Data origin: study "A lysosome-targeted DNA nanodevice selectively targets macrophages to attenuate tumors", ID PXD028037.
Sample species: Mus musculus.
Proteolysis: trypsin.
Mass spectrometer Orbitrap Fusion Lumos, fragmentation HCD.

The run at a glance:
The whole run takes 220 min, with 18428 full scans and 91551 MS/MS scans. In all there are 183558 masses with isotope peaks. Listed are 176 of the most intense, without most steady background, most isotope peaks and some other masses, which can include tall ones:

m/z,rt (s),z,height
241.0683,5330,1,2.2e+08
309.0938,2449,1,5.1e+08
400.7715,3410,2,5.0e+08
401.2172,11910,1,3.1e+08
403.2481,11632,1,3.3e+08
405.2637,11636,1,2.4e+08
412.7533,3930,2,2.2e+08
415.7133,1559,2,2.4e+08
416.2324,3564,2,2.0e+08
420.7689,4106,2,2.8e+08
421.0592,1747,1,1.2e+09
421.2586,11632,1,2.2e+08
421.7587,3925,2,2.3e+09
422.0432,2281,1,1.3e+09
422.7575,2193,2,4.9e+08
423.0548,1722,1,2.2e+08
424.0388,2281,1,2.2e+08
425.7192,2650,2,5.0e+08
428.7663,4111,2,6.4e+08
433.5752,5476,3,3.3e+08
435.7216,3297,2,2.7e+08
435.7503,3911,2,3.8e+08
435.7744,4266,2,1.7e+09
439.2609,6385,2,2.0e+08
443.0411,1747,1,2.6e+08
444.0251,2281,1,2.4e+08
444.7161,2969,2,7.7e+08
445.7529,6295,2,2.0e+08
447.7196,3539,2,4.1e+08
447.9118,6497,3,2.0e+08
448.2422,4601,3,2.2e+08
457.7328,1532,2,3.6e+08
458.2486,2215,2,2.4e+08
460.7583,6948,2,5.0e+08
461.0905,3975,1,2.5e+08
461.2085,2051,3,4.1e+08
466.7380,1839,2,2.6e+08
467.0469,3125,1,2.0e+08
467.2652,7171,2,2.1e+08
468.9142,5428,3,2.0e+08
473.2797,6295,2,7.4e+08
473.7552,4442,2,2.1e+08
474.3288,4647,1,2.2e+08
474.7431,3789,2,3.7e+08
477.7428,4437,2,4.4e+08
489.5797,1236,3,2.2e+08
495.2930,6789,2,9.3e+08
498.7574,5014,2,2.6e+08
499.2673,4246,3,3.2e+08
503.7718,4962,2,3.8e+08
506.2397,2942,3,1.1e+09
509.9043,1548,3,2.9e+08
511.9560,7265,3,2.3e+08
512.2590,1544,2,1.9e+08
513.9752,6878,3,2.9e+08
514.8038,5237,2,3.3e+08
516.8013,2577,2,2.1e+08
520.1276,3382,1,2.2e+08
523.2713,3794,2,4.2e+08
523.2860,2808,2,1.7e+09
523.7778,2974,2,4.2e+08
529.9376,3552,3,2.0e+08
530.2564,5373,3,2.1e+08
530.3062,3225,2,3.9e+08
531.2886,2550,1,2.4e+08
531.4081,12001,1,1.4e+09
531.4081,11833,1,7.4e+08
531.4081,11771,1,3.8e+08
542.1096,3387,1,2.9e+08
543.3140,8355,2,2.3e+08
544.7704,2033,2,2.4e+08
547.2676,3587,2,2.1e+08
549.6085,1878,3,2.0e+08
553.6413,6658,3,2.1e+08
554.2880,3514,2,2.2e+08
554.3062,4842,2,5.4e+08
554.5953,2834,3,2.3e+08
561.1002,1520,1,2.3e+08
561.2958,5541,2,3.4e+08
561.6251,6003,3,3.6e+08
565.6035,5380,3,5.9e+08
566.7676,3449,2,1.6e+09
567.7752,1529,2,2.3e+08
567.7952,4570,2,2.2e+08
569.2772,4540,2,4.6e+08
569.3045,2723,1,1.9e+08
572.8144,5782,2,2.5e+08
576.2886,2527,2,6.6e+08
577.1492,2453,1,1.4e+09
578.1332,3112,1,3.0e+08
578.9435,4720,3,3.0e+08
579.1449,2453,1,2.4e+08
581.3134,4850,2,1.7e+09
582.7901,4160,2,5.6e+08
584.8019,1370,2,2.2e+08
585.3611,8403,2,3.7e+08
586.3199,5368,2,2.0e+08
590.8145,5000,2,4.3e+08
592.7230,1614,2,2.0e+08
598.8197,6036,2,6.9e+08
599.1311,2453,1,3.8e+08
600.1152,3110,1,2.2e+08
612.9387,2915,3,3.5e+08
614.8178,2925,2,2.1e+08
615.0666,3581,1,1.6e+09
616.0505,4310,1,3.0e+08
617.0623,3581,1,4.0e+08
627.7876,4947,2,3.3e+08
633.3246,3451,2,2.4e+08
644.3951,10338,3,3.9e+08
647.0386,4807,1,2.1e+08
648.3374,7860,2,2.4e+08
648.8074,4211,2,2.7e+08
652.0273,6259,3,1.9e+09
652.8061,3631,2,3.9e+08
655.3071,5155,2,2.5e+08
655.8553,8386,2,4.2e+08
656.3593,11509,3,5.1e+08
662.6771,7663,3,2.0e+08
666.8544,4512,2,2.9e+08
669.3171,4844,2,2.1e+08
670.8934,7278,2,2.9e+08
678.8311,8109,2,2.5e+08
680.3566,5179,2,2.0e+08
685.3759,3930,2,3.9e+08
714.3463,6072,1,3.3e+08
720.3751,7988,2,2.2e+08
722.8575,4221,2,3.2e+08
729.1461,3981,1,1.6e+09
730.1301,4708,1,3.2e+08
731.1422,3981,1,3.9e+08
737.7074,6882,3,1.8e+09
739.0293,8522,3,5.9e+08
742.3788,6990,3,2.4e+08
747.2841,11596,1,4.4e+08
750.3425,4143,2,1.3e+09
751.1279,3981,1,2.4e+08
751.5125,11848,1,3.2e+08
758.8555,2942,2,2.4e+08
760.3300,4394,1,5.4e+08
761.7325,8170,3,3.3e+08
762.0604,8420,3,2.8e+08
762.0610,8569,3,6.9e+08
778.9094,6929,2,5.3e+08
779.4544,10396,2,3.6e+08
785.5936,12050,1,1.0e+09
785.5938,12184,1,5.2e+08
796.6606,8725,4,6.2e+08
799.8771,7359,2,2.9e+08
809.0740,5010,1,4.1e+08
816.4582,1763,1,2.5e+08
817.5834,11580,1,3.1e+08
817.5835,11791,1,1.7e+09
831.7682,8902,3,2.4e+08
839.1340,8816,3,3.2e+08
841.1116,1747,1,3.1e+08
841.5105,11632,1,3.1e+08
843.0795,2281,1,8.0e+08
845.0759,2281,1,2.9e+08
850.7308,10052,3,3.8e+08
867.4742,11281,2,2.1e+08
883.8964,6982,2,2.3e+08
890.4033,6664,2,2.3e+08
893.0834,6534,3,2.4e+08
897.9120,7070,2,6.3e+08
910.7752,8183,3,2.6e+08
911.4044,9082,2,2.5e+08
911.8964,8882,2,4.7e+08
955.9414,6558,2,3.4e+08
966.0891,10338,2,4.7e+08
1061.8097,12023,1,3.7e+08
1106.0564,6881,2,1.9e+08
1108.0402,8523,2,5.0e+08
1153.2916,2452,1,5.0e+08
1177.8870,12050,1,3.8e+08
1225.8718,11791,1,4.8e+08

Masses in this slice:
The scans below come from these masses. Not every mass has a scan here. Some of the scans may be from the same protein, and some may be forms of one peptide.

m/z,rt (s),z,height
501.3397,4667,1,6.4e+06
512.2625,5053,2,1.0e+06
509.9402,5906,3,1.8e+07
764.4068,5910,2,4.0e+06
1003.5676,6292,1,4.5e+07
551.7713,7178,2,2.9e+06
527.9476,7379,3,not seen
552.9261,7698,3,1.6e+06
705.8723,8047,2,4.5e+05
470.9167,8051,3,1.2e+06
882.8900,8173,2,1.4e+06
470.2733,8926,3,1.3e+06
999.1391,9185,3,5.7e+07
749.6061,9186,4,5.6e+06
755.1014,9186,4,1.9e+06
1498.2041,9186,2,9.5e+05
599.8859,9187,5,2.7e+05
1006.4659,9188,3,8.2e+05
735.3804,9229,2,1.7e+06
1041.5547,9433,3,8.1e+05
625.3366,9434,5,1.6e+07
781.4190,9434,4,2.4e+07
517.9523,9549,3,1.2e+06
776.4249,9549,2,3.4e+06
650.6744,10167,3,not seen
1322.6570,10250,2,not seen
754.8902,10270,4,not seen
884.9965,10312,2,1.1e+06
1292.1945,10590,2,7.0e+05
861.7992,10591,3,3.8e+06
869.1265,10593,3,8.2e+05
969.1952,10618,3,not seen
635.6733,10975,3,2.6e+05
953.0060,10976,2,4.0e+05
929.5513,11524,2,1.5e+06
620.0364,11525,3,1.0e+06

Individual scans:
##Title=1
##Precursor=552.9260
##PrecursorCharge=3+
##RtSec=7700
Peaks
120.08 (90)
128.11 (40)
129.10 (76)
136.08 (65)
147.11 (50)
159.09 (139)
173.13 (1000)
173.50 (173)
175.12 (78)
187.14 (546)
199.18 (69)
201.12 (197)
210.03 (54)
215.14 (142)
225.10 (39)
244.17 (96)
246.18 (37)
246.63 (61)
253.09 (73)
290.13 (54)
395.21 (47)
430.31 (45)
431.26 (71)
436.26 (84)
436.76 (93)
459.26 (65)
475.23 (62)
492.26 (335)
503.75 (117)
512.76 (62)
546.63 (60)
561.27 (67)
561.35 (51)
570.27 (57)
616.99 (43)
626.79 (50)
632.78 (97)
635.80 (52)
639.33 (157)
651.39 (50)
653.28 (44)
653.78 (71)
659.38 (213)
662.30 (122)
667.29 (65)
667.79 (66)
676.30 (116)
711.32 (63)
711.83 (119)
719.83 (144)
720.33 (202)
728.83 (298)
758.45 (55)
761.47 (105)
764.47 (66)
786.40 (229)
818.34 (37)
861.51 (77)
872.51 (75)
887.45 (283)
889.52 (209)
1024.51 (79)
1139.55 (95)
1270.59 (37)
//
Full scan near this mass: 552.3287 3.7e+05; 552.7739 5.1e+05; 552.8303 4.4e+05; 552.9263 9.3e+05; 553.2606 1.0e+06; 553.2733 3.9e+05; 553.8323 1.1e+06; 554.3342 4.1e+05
Explained peaks: imm(F) 120.08, imm(Y) 136.08, imm(W) 159.09, a2 173.13, y1 175.12, b2 201.12, DH-CO internal 225.10, y4++ 246.63, DH internal 253.09, y3 395.21, y4-NH3 475.23, y4 492.26, y8-H2O++ 503.75, y8++ 512.76, y9-H2O++ 561.27, y9++ 570.27, y10-H2O++ 626.79, y10++ 635.80, y5 639.33, y11-H2O++ 719.83, y11-NH3++ 720.33, y11++ 728.83, y6 786.40, y7 887.45, y8 1024.51, y9 1139.55, y10 1270.59
Proposed sequence: TVWMDHTFFPGYR (99%)

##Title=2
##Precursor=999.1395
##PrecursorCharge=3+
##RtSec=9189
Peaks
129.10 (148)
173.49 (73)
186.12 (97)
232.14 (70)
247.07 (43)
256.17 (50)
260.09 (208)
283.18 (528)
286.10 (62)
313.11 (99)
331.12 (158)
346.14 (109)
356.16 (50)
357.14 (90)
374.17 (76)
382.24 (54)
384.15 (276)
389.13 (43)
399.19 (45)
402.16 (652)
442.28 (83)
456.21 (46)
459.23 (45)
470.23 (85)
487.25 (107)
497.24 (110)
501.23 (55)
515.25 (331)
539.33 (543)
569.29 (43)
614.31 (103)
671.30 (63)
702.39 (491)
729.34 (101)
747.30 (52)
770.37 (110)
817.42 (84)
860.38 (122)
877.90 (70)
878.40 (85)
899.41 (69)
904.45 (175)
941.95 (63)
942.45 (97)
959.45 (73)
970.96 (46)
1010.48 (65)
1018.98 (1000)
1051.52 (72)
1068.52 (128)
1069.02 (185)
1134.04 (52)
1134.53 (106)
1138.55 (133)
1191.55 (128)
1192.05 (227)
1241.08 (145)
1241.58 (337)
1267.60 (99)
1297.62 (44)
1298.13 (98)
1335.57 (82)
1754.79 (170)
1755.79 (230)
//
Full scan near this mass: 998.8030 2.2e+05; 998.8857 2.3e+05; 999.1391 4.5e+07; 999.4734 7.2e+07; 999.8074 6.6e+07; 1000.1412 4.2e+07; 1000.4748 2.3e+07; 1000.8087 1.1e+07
Explained peaks: GK internal 186.12, y2 232.14, DM internal 247.07, AAI internal 256.17, b3 260.09, PGK internal 283.18, b4-H2O 313.11, b4 331.12, VDM internal 346.14, a5 374.17, VPGK internal 382.24, b5-H2O 384.15, PMC(cam) internal 389.13, b5 402.16, y4 442.28, IVDM internal 459.23, a6 487.25, b6-H2O 497.24, b6 515.25, y5 539.33, b7 614.31, PGKPMC(cam) internal 671.30, y6 702.39, b8 729.34, y7 817.42, b9 860.38, y15++ 877.90, y15++ M+1 878.40, y8 904.45, y16++ 941.95, y16++ M+1 942.45, b10 959.45, y18-NH3++ 1010.48, y18++ 1018.98, y9 1051.52, y19++ 1068.52, y19++ M+1 1069.02, y20++ 1134.04, y20++ M+1 1134.53, y10 1138.55, y21++ 1191.55, y21++ M+1 1192.05, y22++ 1241.08, y22++ M+1 1241.58, y11 1267.60, y23++ 1297.62, y23++ M+1 1298.13, y15 1754.79, y15 M+1 1755.79
Proposed sequence: SGDAAIVDMVPGKPMC(cam)VESFSDYPPLGR (99%)

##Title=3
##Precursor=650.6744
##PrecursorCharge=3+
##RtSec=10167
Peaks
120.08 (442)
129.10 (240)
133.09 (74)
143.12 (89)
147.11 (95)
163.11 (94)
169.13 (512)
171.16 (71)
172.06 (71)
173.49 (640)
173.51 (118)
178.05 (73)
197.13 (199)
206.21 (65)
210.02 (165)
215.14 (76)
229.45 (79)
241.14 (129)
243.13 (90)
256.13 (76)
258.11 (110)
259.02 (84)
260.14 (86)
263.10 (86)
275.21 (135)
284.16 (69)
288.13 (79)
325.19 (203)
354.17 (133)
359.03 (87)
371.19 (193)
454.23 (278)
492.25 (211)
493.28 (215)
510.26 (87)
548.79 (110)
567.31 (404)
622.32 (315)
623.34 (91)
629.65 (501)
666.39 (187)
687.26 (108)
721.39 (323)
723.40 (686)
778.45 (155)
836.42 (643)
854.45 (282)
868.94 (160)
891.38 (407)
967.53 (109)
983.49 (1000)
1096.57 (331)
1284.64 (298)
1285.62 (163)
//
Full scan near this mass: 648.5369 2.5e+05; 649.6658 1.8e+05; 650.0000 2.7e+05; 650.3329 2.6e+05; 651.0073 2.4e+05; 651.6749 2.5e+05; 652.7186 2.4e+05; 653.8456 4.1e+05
Explained peaks: imm(F) 120.08, y1-H2O 129.10, y1 147.11, a2 169.13, b2 197.13, EL-CO internal 215.14, EL internal 243.13, QE internal 258.11, MK internal 260.14, FD internal 263.10, y2 275.21, b3 325.19, QEL internal 371.19, b4 454.23, y8++ 492.25, y4 493.28, y9++ 548.79, b5 567.31, y5 622.32, b6 666.39, y6 721.39, b7 723.40, y7 836.42, b8 854.45, y15-NH3++ 868.94, b9 967.53, y8 983.49, y9 1096.57, y11 1284.64
Proposed sequence: PVQELVGMIFDVESMKK (99%)

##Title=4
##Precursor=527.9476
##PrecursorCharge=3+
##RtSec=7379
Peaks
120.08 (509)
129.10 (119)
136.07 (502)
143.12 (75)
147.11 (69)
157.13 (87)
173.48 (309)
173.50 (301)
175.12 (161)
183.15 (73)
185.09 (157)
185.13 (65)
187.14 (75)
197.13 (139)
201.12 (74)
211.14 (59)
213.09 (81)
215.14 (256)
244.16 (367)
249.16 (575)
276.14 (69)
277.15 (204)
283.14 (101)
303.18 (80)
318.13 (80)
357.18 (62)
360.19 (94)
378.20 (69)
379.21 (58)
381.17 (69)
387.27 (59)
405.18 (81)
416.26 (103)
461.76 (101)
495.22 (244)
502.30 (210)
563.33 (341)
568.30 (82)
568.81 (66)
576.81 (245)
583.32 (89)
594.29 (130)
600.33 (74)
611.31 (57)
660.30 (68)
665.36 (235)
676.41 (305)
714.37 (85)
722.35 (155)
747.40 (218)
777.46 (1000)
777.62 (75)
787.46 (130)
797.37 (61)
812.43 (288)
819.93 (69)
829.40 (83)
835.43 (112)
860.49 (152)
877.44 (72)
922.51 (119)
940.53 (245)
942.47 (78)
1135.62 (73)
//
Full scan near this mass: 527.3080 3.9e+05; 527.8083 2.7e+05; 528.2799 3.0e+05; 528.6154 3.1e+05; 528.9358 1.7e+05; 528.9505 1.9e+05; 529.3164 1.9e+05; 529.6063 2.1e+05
Explained peaks: imm(F) 120.08, y1-H2O 129.10, y1 147.11, a2 185.09, b2 213.09, y2 244.16, PAN internal 283.14, QEV internal 357.18, b4 381.17, FQE internal 405.18, b5 495.22, y5-NH3 583.32, b6 594.29, y5 600.33, b7 722.35, y6 747.40, b8 835.43, y7 860.49
Proposed sequence: DPPANVQLFQEVPK (99%)

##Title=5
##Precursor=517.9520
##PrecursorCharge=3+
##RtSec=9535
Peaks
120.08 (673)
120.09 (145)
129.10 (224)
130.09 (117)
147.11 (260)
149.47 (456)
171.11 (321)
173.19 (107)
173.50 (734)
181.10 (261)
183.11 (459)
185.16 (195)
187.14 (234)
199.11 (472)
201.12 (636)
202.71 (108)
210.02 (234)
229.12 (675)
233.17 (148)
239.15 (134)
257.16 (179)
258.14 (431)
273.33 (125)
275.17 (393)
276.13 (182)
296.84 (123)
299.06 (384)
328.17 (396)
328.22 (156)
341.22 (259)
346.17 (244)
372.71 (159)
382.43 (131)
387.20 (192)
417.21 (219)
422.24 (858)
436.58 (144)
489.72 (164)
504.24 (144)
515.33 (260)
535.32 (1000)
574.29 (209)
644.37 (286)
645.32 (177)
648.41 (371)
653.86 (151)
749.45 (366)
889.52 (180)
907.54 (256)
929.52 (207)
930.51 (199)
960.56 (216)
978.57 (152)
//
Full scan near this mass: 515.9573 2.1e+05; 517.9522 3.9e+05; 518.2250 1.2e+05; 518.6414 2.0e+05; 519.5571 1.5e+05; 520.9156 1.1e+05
Explained peaks: imm(F) 120.08, y1-H2O 129.10, y1-NH3 130.09, y1 147.11, PT-CO internal 171.11, PT-H2O internal 181.10, PT internal 199.11, a2 201.12, b2 229.12, y2-H2O 257.16, y2-NH3 258.14, y2 275.17, FQ internal 276.13, PTF-H2O internal 328.17, PTF internal 346.17, PTFA internal 417.21, y3 422.24, PTFAS internal 504.24, y4 535.32, b5 574.29, b6 645.32, y5 648.41, y12-NH3++ 653.86, y6 749.45, y8-H2O 889.52, y8 907.54, y9-H2O 960.56, y9 978.57
Proposed sequence: LDPTFASATLLFQK (99%)

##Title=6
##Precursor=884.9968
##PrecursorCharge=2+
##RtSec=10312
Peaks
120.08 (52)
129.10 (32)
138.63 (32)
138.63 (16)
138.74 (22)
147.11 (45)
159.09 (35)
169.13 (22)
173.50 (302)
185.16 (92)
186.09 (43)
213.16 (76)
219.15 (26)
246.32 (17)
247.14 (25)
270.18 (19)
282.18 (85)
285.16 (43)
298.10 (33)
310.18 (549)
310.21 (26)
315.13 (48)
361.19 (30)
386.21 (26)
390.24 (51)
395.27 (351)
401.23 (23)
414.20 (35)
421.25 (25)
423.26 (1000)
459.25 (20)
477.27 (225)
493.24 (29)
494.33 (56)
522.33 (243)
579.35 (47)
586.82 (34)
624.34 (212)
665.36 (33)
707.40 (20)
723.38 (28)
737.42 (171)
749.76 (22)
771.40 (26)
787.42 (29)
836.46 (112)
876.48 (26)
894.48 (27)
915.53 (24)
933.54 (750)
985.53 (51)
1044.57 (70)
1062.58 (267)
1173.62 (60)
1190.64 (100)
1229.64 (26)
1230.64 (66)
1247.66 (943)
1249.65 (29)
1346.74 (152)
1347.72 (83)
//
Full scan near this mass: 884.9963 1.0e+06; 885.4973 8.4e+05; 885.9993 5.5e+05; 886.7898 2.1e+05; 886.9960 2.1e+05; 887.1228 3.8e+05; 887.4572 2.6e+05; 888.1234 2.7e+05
Explained peaks: imm(F) 120.08, y1-H2O 129.10, y1 147.11, VL-CO internal 185.16, GQ internal 186.09, VL internal 213.16, LVG internal 270.18, a3 282.18, VGQ internal 285.16, b3 310.18, PVL internal 310.21, GQE internal 315.13, y4 390.24, a4 395.27, VGQE internal 414.20, b4 423.26, y5-H2O 459.25, y5 477.27, a5 494.33, b5 522.33, b6 579.35, y11-H2O++ 586.82, y6 624.34, y13-NH3++ 665.36, y7 737.42, b8 836.46, parent-NH3++ 876.48, y9-H2O 915.53, y9 933.54, y10-H2O 1044.57, y10 1062.58, y11-NH3 1173.62, y11 1190.64, y12-NH3 1230.64, y12 1247.66, y13 1346.74
Proposed sequence: (pyro)-QVVLVGQEPVLFSGSVK (99%)

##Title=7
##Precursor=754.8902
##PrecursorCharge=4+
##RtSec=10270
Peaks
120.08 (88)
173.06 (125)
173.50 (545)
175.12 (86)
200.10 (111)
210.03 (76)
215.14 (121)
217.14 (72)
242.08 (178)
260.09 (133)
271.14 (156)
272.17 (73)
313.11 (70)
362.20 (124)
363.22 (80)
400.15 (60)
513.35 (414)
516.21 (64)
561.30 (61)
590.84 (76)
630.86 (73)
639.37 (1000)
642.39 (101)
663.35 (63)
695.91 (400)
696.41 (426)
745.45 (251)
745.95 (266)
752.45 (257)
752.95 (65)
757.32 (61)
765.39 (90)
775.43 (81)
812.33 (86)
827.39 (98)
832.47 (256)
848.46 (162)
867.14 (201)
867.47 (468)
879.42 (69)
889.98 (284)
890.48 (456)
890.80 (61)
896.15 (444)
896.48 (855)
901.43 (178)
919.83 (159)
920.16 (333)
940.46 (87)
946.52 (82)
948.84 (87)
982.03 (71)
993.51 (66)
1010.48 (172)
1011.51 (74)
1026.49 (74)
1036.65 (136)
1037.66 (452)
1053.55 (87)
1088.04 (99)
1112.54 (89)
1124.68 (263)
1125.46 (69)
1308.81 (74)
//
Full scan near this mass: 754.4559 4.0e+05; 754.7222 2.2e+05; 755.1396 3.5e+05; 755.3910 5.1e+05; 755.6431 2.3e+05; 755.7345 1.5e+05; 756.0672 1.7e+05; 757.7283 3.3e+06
Explained peaks: b2 173.06, y1 175.12, b3-H2O 242.08, b3 260.09, b4-H2O 313.11, b5-H2O 400.15, y4 513.35, y10++ 590.84, y11-NH3++ 630.86, y11++ 639.37, y12++ 695.91, y12++ M+1 696.41, y13++ 752.45, y14++ 832.47, y23+++ 867.14, y23+++ M+1 867.47, y15++ 889.98, y15++ M+1 890.48, y24+++ 896.15, y24+++ M+1 896.48, y25+++ 919.83, y25+++ M+1 920.16, y16++ 946.52, y26+++ 948.84
Proposed sequence: DGSASGTTLLEALDC(cam)ILPPTRPTDKPLR and a sodium ion in place of a proton (+21.982 Da), position not fixed by the fragments (90%)

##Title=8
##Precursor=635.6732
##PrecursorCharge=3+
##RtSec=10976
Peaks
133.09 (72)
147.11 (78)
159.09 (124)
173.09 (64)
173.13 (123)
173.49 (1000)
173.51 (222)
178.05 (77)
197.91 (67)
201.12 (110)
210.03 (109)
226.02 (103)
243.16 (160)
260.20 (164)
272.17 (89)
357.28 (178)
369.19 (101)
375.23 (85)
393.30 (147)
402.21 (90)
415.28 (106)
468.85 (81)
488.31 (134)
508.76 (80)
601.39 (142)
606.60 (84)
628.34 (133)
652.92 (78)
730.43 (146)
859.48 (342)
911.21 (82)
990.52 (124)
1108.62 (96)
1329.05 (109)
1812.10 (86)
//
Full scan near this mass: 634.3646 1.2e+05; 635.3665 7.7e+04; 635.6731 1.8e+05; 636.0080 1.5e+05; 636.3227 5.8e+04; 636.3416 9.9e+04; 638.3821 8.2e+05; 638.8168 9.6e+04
Explained peaks: y1 147.11, imm(W) 159.09, a2 173.13, b2 201.12, y2 260.20, b3-H2O 369.19, y3 375.23, y4 488.31, y5 601.39, b5 628.34, y6 730.43, y7 859.48, y8 990.52
Proposed sequence: VTWIQVSTMEELLDLK (99%)

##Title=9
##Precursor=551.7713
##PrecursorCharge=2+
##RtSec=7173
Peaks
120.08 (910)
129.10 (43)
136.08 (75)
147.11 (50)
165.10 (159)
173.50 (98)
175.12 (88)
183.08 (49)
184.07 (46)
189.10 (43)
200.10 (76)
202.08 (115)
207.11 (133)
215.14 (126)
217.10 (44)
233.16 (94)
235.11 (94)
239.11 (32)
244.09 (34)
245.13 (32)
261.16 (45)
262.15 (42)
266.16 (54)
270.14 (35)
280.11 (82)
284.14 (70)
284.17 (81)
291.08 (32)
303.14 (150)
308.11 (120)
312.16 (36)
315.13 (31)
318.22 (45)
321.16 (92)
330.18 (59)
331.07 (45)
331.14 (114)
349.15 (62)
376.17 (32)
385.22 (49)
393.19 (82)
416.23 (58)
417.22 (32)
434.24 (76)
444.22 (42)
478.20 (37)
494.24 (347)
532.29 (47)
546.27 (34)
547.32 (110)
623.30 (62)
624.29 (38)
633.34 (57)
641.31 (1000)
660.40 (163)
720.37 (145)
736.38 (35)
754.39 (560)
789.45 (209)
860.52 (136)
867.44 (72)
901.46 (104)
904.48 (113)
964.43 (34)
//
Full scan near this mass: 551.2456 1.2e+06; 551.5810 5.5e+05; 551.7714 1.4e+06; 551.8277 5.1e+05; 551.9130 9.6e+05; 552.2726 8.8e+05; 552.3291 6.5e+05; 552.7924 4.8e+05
Explained peaks: imm(F) 120.08, y1 175.12, b3-H2O 184.07, b3 202.08, SF-CO internal 207.11, SF-H2O internal 217.10, FL-CO internal 233.16, SF internal 235.11, y2-NH3 245.13, FL internal 261.16, y2 262.15, y5-H2O++ 312.16, y5++ 321.16, b4-H2O 331.14, b4 349.15, y3-NH3 376.17, y3 393.19, b5-H2O 444.22, y4 494.24, y5-H2O 623.30, y5-NH3 624.29, y5 641.31, y6-H2O 736.38, y6 754.39, y7 901.46
Proposed sequence: GGSFLFTMSR (99%)
Probably mixed in: FC(cam)FSNEFSTFTHK/3 at m/z 551.25, with y1 147.11, y2 284.17, b2 308.11, y3 385.22, y4 532.29, y5 633.34, y6 720.37, y7 867.44

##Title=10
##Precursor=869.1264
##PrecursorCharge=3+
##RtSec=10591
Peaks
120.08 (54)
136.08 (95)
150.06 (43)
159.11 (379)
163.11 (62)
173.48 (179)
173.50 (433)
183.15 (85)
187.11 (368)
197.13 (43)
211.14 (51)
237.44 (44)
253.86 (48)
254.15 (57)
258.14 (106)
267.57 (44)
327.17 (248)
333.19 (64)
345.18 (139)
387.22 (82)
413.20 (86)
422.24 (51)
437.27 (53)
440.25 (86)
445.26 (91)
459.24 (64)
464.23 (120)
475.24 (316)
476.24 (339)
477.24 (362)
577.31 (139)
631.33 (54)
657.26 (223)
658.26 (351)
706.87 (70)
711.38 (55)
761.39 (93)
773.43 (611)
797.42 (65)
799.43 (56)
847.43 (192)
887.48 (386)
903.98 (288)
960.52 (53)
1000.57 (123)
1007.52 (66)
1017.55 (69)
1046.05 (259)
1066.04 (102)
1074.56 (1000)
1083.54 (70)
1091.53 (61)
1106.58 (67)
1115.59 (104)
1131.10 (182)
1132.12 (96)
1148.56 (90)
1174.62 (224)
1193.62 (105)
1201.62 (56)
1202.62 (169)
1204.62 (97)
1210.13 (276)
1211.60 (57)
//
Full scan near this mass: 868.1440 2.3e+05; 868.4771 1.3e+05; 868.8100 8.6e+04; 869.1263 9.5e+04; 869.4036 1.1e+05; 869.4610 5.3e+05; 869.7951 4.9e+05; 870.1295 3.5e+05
Explained peaks: no assignments
Proposed sequence: unassigned

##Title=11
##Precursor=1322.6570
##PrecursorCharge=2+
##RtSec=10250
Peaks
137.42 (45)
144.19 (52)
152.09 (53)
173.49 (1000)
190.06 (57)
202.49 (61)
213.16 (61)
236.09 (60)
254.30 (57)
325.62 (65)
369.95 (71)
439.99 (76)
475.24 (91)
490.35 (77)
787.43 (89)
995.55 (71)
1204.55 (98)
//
Explained peaks: b2 213.16, y3 475.24, y6 787.43, b10-H2O 995.55, y9 1204.55
Proposed sequence: VLILDEATSALDAQC(cam)EQALQNWR (60%)

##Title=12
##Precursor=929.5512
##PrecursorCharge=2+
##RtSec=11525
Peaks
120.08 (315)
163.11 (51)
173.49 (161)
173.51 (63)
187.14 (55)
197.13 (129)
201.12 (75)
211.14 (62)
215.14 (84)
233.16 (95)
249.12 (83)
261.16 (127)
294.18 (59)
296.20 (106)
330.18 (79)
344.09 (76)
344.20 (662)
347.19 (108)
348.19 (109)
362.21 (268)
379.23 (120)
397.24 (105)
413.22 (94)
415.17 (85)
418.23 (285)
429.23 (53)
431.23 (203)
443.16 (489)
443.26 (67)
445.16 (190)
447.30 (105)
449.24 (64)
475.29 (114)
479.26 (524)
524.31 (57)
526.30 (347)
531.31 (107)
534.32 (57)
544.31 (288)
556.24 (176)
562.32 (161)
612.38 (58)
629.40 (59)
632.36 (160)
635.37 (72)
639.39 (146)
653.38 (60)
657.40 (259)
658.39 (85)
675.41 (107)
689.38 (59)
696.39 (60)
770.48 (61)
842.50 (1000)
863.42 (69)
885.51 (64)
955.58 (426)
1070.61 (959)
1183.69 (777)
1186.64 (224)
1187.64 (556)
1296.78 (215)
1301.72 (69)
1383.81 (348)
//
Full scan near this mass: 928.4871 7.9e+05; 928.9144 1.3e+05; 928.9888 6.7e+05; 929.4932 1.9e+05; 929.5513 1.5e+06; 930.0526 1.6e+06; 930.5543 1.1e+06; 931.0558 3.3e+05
Explained peaks: imm(F) 120.08, a2 187.14, b2-H2O 197.13, LS internal 201.12, LP internal 211.14, b2 215.14, FL-CO internal 233.16, TF internal 249.12, FL internal 261.16, b3-H2O 344.20, y3 347.19, FLS internal 348.19, b3 362.21, y4 418.23, SLLD internal 429.23, a4 447.30, TFLS internal 449.24, b4 475.29, y5 531.31, b5-H2O 544.31, b5 562.32, y6 632.36, b6-H2O 657.40, b6 675.41, b7-H2O 770.48, y8 842.50, b8-H2O 885.51, y9 955.58, y10 1070.61, y11 1183.69, y12 1296.78, y13 1383.81
Proposed sequence: LTFLSLLDLPLTIAAEK (99%)

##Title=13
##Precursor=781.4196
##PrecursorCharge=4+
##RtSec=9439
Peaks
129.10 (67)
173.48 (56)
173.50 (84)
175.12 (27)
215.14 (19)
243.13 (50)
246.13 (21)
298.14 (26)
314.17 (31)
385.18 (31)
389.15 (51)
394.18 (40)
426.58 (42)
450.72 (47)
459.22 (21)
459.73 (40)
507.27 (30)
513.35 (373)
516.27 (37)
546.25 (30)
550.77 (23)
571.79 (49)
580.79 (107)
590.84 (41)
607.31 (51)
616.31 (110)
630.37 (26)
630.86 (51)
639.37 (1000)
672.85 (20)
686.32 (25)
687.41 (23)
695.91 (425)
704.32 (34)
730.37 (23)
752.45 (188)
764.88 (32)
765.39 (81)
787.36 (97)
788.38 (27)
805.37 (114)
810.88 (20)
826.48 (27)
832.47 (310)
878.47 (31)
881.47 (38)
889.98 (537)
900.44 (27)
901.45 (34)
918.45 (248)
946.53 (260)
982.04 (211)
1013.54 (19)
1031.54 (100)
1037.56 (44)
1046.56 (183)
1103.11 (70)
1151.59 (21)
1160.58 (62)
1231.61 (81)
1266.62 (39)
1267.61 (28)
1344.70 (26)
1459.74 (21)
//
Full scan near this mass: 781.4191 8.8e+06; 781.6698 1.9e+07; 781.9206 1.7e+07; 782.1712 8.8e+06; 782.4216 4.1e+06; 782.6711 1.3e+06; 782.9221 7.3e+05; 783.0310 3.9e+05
Compared with scan 7, the neutral mass is about 106.12 Da heavier. The peaks in common include that scan's y4, y10++, y11++, y12++, y13++, y14++, y15++ and y16++.
Explained peaks: y1 175.12, TL internal 215.14, LE internal 243.13, LEA internal 314.17, LDC(cam) internal 389.15, b9-H2O++ 394.18, y11+++ 426.58, b10-H2O++ 450.72, b5 459.22, b10++ 459.73, b11-H2O++ 507.27, y4 513.35, b11++ 516.27, b6 546.25, b12-H2O++ 571.79, b12++ 580.79, y10++ 590.84, b13-H2O++ 607.31, b13++ 616.31, y11-H2O++ 630.37, y11-NH3++ 630.86, y11++ 639.37, b14++ 672.85, b8-H2O 686.32, y12++ 695.91, b8 704.32, b15++ 730.37, y13++ 752.45, b9-H2O 787.36, b9 805.37, y7 826.48, y14++ 832.47, y15-NH3++ 881.47, y15++ 889.98, b10-H2O 900.44, b10 918.45, y16++ 946.53, y17++ 982.04, b11-H2O 1013.54, b11 1031.54, y18-H2O++ 1037.56, y18++ 1046.56, y19++ 1103.11, b12 1160.58, b13 1231.61, b14 1344.70
Proposed sequence: KDGSASGTTLLEALDC(cam)ILPPTRPTDKPLR (99%)

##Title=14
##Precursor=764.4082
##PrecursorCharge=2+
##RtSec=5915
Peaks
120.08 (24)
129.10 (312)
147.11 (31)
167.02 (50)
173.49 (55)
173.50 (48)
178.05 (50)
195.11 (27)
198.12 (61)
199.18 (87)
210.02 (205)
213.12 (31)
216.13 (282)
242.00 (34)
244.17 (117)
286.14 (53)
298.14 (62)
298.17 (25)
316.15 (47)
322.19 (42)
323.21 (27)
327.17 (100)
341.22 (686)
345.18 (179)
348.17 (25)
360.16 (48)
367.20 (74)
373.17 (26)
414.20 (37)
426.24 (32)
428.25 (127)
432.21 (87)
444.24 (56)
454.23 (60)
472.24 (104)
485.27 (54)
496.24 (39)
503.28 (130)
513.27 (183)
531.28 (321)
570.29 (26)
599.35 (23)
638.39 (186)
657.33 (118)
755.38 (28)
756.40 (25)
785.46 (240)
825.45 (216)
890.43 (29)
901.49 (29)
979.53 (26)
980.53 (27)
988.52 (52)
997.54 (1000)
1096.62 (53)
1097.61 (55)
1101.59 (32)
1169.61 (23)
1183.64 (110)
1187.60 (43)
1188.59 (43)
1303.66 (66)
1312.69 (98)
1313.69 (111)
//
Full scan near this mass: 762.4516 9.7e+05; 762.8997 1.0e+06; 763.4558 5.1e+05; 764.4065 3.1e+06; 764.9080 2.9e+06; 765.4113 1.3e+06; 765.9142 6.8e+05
Explained peaks: imm(F) 120.08, y1-H2O 129.10, y1 147.11, PP internal 195.11, b2-H2O 198.12, b2 216.13, y2 244.17, ESV-H2O internal 298.14, PLS internal 298.17, ESV internal 316.15, b3-H2O 327.17, y3 341.22, b3 345.18, PDF internal 360.16, b4-H2O 414.20, y4 428.25, b4 432.21, KESV internal 444.24, a5 503.28, b5-H2O 513.27, b5 531.28, PDFPL internal 570.29, y6 638.39, PDFPLS internal 657.33, y7 785.46, b8 890.43, y9-H2O 979.53, y9-H2O M+1 980.53, y9 997.54, y10 1096.62, b11-H2O 1169.61, y11 1183.64, b11 1187.60, y12 1312.69, y12 M+1 1313.69
Proposed sequence: SKESVPDFPLSPPK (99%)

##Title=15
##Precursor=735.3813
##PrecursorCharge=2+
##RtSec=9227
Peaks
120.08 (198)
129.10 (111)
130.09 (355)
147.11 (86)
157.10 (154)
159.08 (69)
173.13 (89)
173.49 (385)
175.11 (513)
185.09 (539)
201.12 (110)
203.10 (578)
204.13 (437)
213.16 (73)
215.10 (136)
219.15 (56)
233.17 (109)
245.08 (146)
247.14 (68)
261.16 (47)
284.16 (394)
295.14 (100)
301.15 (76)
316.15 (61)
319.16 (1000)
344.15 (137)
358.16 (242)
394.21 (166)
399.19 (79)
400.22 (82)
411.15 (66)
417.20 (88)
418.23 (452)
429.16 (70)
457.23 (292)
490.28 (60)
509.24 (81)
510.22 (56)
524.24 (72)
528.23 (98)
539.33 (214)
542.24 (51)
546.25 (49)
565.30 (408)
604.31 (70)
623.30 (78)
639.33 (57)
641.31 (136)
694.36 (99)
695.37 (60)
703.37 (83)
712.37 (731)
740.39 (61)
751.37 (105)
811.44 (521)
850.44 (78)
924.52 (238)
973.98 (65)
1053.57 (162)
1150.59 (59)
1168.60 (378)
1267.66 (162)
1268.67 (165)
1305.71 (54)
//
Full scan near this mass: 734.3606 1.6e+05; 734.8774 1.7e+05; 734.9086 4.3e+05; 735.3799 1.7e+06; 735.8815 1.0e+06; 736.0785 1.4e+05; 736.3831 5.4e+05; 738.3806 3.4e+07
Explained peaks: imm(F) 120.08, y1-H2O 129.10, y1-NH3 130.09, y1 147.11, TV-CO internal 173.13, a2 175.11, b2-H2O 185.09, TV internal 201.12, b2 203.10, y2 204.13, LV internal 213.16, VD internal 215.10, DE internal 245.08, b3-H2O 284.16, FF internal 295.14, y3-H2O 301.15, TVD internal 316.15, y3 319.16, VDE internal 344.15, DEL internal 358.16, VFF internal 394.21, b4-H2O 399.19, y4-H2O 400.22, b4 417.20, y4 418.23, VDEL internal 457.23, FFVN(deam) internal 509.24, b5-H2O 528.23, b5 546.25, y5 565.30, b6-H2O 641.31, y6 712.37, b7-H2O 740.39, y7 811.44, y8 924.52, y9 1053.57, y10-H2O 1150.59, y10 1168.60, y11 1267.66
Proposed sequence: TTVDELVFFVN(deam)GK (99%)

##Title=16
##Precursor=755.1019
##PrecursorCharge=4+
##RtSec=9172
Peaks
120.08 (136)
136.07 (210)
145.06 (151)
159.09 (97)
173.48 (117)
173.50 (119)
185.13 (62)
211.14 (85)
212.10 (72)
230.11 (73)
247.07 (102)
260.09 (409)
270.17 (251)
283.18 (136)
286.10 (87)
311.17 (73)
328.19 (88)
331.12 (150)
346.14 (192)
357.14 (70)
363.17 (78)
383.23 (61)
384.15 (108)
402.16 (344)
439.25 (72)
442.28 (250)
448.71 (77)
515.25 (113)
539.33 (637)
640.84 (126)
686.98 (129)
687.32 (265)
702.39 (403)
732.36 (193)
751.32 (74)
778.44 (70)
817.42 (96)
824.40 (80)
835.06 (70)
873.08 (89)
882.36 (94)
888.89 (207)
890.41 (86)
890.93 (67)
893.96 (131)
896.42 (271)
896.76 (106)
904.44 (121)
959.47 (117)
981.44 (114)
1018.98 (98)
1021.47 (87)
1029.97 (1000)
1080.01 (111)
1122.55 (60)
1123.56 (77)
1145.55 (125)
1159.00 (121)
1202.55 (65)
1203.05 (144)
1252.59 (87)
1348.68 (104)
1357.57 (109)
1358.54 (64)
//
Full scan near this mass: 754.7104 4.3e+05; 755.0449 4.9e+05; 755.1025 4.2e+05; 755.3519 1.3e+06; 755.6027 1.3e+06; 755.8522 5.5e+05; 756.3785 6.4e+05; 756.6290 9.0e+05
Compared with scan 2, this peptide measures about 21.98 Da heavier. Recurring here: that scan's b4, b5, b6, y4, y5, y6, y7 and y8. Shifted by that mass, divided by the ion's charge: that scan's y15++ to 888.89, y18++ to 1029.97, y21++ to 1202.55.
Explained peaks: imm(F) 120.08, imm(Y) 136.07, b2 145.06, AI internal 185.13, PL internal 211.14, DM internal 247.07, b3 260.09, y5++ 270.17, PGK internal 283.18, IVD internal 328.19, b4 331.12, VDM internal 346.14, b5-H2O 384.15, b5 402.16, y4 442.28, b6 515.25, y5 539.33, y18+++ 686.98, y18+++ M+1 687.32, y6 702.39, y7 817.42, y22+++ 835.06, y15++ 888.89, y24+++ 896.42, y8 904.44, y17++ 981.44, y18-NH3++ 1021.47, y18++ 1029.97, y21++ 1202.55, y21++ M+1 1203.05
Proposed sequence: SGDAAIVDMVPGKPMC(cam)VESFSDYPPLGR, carrying a sodium ion in place of a proton (+21.982 Da) at an undetermined site (90%)

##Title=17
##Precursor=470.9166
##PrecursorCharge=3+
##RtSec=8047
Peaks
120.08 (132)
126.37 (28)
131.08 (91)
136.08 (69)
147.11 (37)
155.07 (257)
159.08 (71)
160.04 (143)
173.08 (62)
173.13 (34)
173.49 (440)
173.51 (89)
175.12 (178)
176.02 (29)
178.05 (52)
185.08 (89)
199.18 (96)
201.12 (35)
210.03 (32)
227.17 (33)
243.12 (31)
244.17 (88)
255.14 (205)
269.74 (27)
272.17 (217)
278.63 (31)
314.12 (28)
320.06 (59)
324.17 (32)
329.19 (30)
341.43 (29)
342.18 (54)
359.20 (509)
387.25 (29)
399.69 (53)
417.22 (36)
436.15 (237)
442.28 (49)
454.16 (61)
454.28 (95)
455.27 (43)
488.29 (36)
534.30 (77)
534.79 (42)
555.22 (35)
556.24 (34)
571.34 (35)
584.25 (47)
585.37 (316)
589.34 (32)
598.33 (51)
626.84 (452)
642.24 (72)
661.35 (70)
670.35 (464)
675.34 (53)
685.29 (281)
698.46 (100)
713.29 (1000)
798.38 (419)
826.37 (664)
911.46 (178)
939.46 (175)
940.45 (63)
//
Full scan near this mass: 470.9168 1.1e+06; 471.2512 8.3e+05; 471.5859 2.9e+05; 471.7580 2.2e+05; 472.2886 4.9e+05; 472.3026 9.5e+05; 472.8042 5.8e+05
Explained peaks: imm(F) 120.08, a2 131.08, b2 159.08, LS-CO internal 173.13, y1 175.12, LI-CO internal 199.18, LS internal 201.12, LI internal 227.17, y2-NH3 255.14, y2 272.17, y3-NH3 342.18, y3 359.20, y4-H2O 454.28, y9++ 534.30, y5 585.37, y10++ 598.33, y11++ 626.84, y12-H2O++ 661.35, y12++ 670.35, a7 685.29, y6 698.46, b7 713.29, a8 798.38, b8 826.37, a9 911.46, b9 939.46
Proposed sequence: ASGQAFELILSPR and a sodium ion in place of a proton (+21.982 Da), position not fixed by the fragments (90%)

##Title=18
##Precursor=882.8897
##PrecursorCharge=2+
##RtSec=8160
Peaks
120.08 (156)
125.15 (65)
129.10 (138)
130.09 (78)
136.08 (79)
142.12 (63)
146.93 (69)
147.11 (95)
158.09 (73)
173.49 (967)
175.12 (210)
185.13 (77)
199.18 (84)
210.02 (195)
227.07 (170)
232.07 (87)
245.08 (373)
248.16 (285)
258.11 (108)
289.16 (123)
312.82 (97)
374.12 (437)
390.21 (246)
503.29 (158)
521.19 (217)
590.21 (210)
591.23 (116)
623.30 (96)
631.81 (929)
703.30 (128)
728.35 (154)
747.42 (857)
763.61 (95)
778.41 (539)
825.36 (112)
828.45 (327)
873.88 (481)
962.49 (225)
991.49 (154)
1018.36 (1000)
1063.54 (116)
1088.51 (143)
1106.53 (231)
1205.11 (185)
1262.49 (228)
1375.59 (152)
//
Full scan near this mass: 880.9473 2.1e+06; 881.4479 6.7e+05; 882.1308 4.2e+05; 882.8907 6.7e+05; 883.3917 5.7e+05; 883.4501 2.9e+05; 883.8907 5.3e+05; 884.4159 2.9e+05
Explained peaks: y1-NH3 158.09, y1 175.12, DE-H2O internal 227.07, DE internal 245.08, y3 289.16, y4 390.21, y5 503.29, y11-NH3++ 623.30, y11++ 631.81, y7 747.42, parent-H2O++ 873.88, y9 991.49, b8 1018.36, y10-H2O 1088.51, y10 1106.53, b10 1262.49, b11 1375.59
Proposed sequence: C(pyrocam)MLDRDEDMLITGGR (70%)

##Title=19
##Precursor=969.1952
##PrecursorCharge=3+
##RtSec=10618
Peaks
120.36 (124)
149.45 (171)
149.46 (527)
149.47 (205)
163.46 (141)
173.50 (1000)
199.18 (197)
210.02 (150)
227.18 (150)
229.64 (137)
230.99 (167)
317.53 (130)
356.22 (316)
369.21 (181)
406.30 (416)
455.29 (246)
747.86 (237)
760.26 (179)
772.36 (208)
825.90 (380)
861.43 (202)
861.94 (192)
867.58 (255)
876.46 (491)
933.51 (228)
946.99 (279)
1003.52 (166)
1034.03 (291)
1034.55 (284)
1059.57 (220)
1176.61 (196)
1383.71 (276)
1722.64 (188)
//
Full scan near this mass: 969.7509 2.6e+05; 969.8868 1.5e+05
Explained peaks: a2 199.18, b2 227.18, b3 356.22, IPTG internal 369.21, b4 455.29, y16++ 876.46, y19++ 1034.03, y22++ 1176.61, y12 1383.71
Proposed sequence: LLEVVTAISDIPTGIPVHLELASM(ox)TNR (90%)

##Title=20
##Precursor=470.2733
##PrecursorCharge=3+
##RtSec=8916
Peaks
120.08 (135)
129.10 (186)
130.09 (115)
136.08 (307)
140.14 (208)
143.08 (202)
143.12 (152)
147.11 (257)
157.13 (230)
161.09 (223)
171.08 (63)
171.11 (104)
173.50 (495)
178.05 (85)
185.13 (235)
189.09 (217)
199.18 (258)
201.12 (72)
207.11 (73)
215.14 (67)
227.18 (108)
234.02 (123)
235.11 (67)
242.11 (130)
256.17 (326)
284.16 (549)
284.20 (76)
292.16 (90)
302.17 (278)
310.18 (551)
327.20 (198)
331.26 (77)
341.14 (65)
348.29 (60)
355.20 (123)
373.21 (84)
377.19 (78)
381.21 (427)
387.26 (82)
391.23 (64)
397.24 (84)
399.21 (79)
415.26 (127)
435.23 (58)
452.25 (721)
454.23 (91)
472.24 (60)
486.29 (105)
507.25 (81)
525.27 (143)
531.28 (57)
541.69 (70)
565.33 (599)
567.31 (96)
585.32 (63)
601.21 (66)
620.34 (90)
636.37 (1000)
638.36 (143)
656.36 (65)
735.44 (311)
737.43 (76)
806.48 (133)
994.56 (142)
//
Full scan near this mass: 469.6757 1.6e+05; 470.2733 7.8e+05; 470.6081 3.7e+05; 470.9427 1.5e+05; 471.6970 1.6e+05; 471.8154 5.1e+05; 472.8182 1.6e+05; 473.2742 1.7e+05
Explained peaks: y1-H2O 129.10, y1-NH3 130.09, imm(Y) 136.08, AA internal 143.08, AV-CO internal 143.12, y1 147.11, AL-CO internal 157.13, a2 161.09, b2-H2O 171.08, AV internal 171.11, AL internal 185.13, b2 189.09, LI-CO internal 199.18, IS internal 201.12, AY-CO internal 207.11, TL internal 215.14, LI internal 227.18, AY internal 235.11, ALA internal 256.17, b3-H2O 284.16, VAL internal 284.20, y2-H2O 292.16, b3 302.17, y2 310.18, ALAA internal 327.20, ISTA internal 373.21, y3 381.21, a4 387.26, b4-H2O 397.24, b4 415.26, y4 452.25, y5 565.33, b6-H2O 585.32, y6 636.37, b7-H2O 656.36, y7 735.44, y8 806.48, y10 994.56
Proposed sequence: STLISTAVALAAYK (99%)

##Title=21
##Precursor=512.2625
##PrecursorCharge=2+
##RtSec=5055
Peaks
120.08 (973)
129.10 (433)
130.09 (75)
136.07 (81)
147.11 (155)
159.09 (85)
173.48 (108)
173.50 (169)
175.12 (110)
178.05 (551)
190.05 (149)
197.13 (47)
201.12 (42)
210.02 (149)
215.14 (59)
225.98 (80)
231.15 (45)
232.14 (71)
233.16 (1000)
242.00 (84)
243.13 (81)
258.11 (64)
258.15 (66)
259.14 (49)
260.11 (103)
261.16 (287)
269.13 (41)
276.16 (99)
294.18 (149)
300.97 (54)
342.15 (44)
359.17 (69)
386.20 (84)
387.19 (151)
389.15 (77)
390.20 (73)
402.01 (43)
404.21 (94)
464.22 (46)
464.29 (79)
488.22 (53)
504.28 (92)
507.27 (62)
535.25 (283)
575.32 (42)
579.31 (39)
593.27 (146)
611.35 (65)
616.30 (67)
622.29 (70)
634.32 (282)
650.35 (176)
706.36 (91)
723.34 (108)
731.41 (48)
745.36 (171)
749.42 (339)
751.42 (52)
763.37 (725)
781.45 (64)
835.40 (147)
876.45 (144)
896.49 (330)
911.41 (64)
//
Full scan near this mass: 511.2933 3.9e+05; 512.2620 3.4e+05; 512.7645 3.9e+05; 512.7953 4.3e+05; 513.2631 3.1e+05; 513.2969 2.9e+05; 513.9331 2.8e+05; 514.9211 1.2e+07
Explained peaks: imm(F) 120.08, y1-H2O 129.10, y1-NH3 130.09, y1 147.11, LE-CO internal 215.14, a2 233.16, LE internal 243.13, QE internal 258.11, y2-H2O 258.15, MQ internal 260.11, b2 261.16, y2 276.16, VMQ internal 359.17, y3-H2O 386.20, y3-NH3 387.19, MQE internal 389.15, b3 390.20, y3 404.21, EVMQ internal 488.22, y4 535.25, y5 634.32, y6-H2O 745.36, y6 763.37, y7 876.45
Proposed sequence: FLEVMQEK (99%)
Probably mixed in: KFVADGIFK/2 at m/z 512.79, with y2 294.18, y4 464.29, y5 579.31, y6 650.35, b7 731.41, y7 749.42, y8 896.49

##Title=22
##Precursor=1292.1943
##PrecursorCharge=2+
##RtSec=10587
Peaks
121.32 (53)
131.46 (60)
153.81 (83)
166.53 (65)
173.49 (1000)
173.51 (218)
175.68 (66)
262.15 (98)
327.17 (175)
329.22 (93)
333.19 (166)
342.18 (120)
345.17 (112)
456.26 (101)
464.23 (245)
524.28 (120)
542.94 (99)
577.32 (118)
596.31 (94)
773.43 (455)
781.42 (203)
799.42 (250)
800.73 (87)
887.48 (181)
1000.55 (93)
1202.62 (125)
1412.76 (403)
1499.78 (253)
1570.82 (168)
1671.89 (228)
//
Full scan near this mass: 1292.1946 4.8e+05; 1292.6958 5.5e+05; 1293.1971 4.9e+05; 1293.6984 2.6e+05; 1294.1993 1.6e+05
Explained peaks: y2 262.15, b4-H2O 327.17, y3 333.19, IGGN internal 342.18, b4 345.17, y4 464.23, y5 577.32, y7 773.43, b9-H2O 781.42, b9 799.42, y8 887.48, y9 1000.55, y11 1202.62, y13 1412.76, y14 1499.78, y15 1570.82, y16 1671.89
Proposed sequence: SVASIGGNIITASPISDLNPVLMASR (99%)

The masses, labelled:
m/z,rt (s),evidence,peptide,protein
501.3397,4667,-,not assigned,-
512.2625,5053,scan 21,FLEVMQEK,Golga2
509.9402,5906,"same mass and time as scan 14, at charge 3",SKESVPDFPLSPPK,Stmn1
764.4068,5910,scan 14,SKESVPDFPLSPPK,Stmn1
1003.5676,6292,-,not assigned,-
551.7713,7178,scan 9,GGSFLFTMSR,Tap2
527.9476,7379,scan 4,DPPANVQLFQEVPK,Xdh
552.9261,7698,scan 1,TVWMDHTFFPGYR,Xdh
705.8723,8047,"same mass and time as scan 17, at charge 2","ASGQAFELILSPR, carrying a sodium ion in place of a proton (+21.982 Da) at an undetermined site",Stmn1
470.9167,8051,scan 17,ASGQAFELILSPR with a sodium ion in place of a proton (+21.982 Da); the site is not settled,Stmn1
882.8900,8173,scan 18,C(pyrocam)MLDRDEDMLITGGR (uncertain),"Xdh, if the peptide is right"
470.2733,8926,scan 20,STLISTAVALAAYK,Xdh
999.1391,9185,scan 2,SGDAAIVDMVPGKPMC(cam)VESFSDYPPLGR,Eef1a1
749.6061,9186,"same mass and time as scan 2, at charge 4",SGDAAIVDMVPGKPMC(cam)VESFSDYPPLGR,Eef1a1
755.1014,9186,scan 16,SGDAAIVDMVPGKPMC(cam)VESFSDYPPLGR with a sodium ion in place of a proton (+21.982 Da) (unlocalised),Eef1a1
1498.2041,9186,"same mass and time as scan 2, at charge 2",SGDAAIVDMVPGKPMC(cam)VESFSDYPPLGR,Eef1a1
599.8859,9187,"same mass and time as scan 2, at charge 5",SGDAAIVDMVPGKPMC(cam)VESFSDYPPLGR,Eef1a1
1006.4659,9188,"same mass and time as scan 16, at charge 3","SGDAAIVDMVPGKPMC(cam)VESFSDYPPLGR, carrying a sodium ion in place of a proton (+21.982 Da) at an undetermined site",Eef1a1
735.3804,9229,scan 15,TTVDELVFFVN(deam)GK,Xdh
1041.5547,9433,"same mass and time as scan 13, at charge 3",KDGSASGTTLLEALDC(cam)ILPPTRPTDKPLR,Eef1a1
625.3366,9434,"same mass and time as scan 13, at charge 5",KDGSASGTTLLEALDC(cam)ILPPTRPTDKPLR,Eef1a1
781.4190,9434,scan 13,KDGSASGTTLLEALDC(cam)ILPPTRPTDKPLR,Eef1a1
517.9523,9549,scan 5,LDPTFASATLLFQK,Xdh
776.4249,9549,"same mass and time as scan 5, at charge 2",LDPTFASATLLFQK,Xdh
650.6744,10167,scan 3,PVQELVGMIFDVESMKK,Parp1
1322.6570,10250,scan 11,VLILDEATSALDAQC(cam)EQALQNWR (uncertain),"Tap2, if the peptide is right"
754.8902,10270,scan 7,"DGSASGTTLLEALDC(cam)ILPPTRPTDKPLR and a sodium ion in place of a proton (+21.982 Da), position not fixed by the fragments",Eef1a1
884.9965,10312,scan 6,(pyro)-QVVLVGQEPVLFSGSVK,Tap2
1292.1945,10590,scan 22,SVASIGGNIITASPISDLNPVLMASR,Xdh
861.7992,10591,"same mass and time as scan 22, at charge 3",SVASIGGNIITASPISDLNPVLMASR,Xdh
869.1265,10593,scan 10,not assigned,-
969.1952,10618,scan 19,LLEVVTAISDIPTGIPVHLELASM(ox)TNR,Adpgk
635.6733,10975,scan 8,VTWIQVSTMEELLDLK,Xdh
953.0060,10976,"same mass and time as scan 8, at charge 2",VTWIQVSTMEELLDLK,Xdh
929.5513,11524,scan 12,LTFLSLLDLPLTIAAEK,Tap2
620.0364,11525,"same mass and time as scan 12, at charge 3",LTFLSLLDLPLTIAAEK,Tap2

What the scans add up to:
- Scans 1, 4, 5, 8, 15, 20 and 22: 7 peptides of Xanthine dehydrogenase/oxidase (Xdh, Q00519). These scans cover residues 4-16, 236-251, 346-371, 384-396, 541-568 and 808-821 of its 1335 residues. Scan 18 may belong here too.
- Scans 2, 7, 13 and 16: 3 peptides of Elongation factor 1-alpha 1 (Eef1a1, P10126). These scans cover residues 219-247 and 396-423 of its 462 residues.
- Scans 6, 9 and 12: 3 peptides of Antigen peptide transporter 2 (Tap2, P36371). These scans cover residues 210-219, 291-307 and 544-560 of its 702 residues. Scan 11 may belong here too.
- Scans 14 and 17: 2 peptides of Stathmin (Stmn1, P54227). These scans cover residues 15-41 of its 149 residues.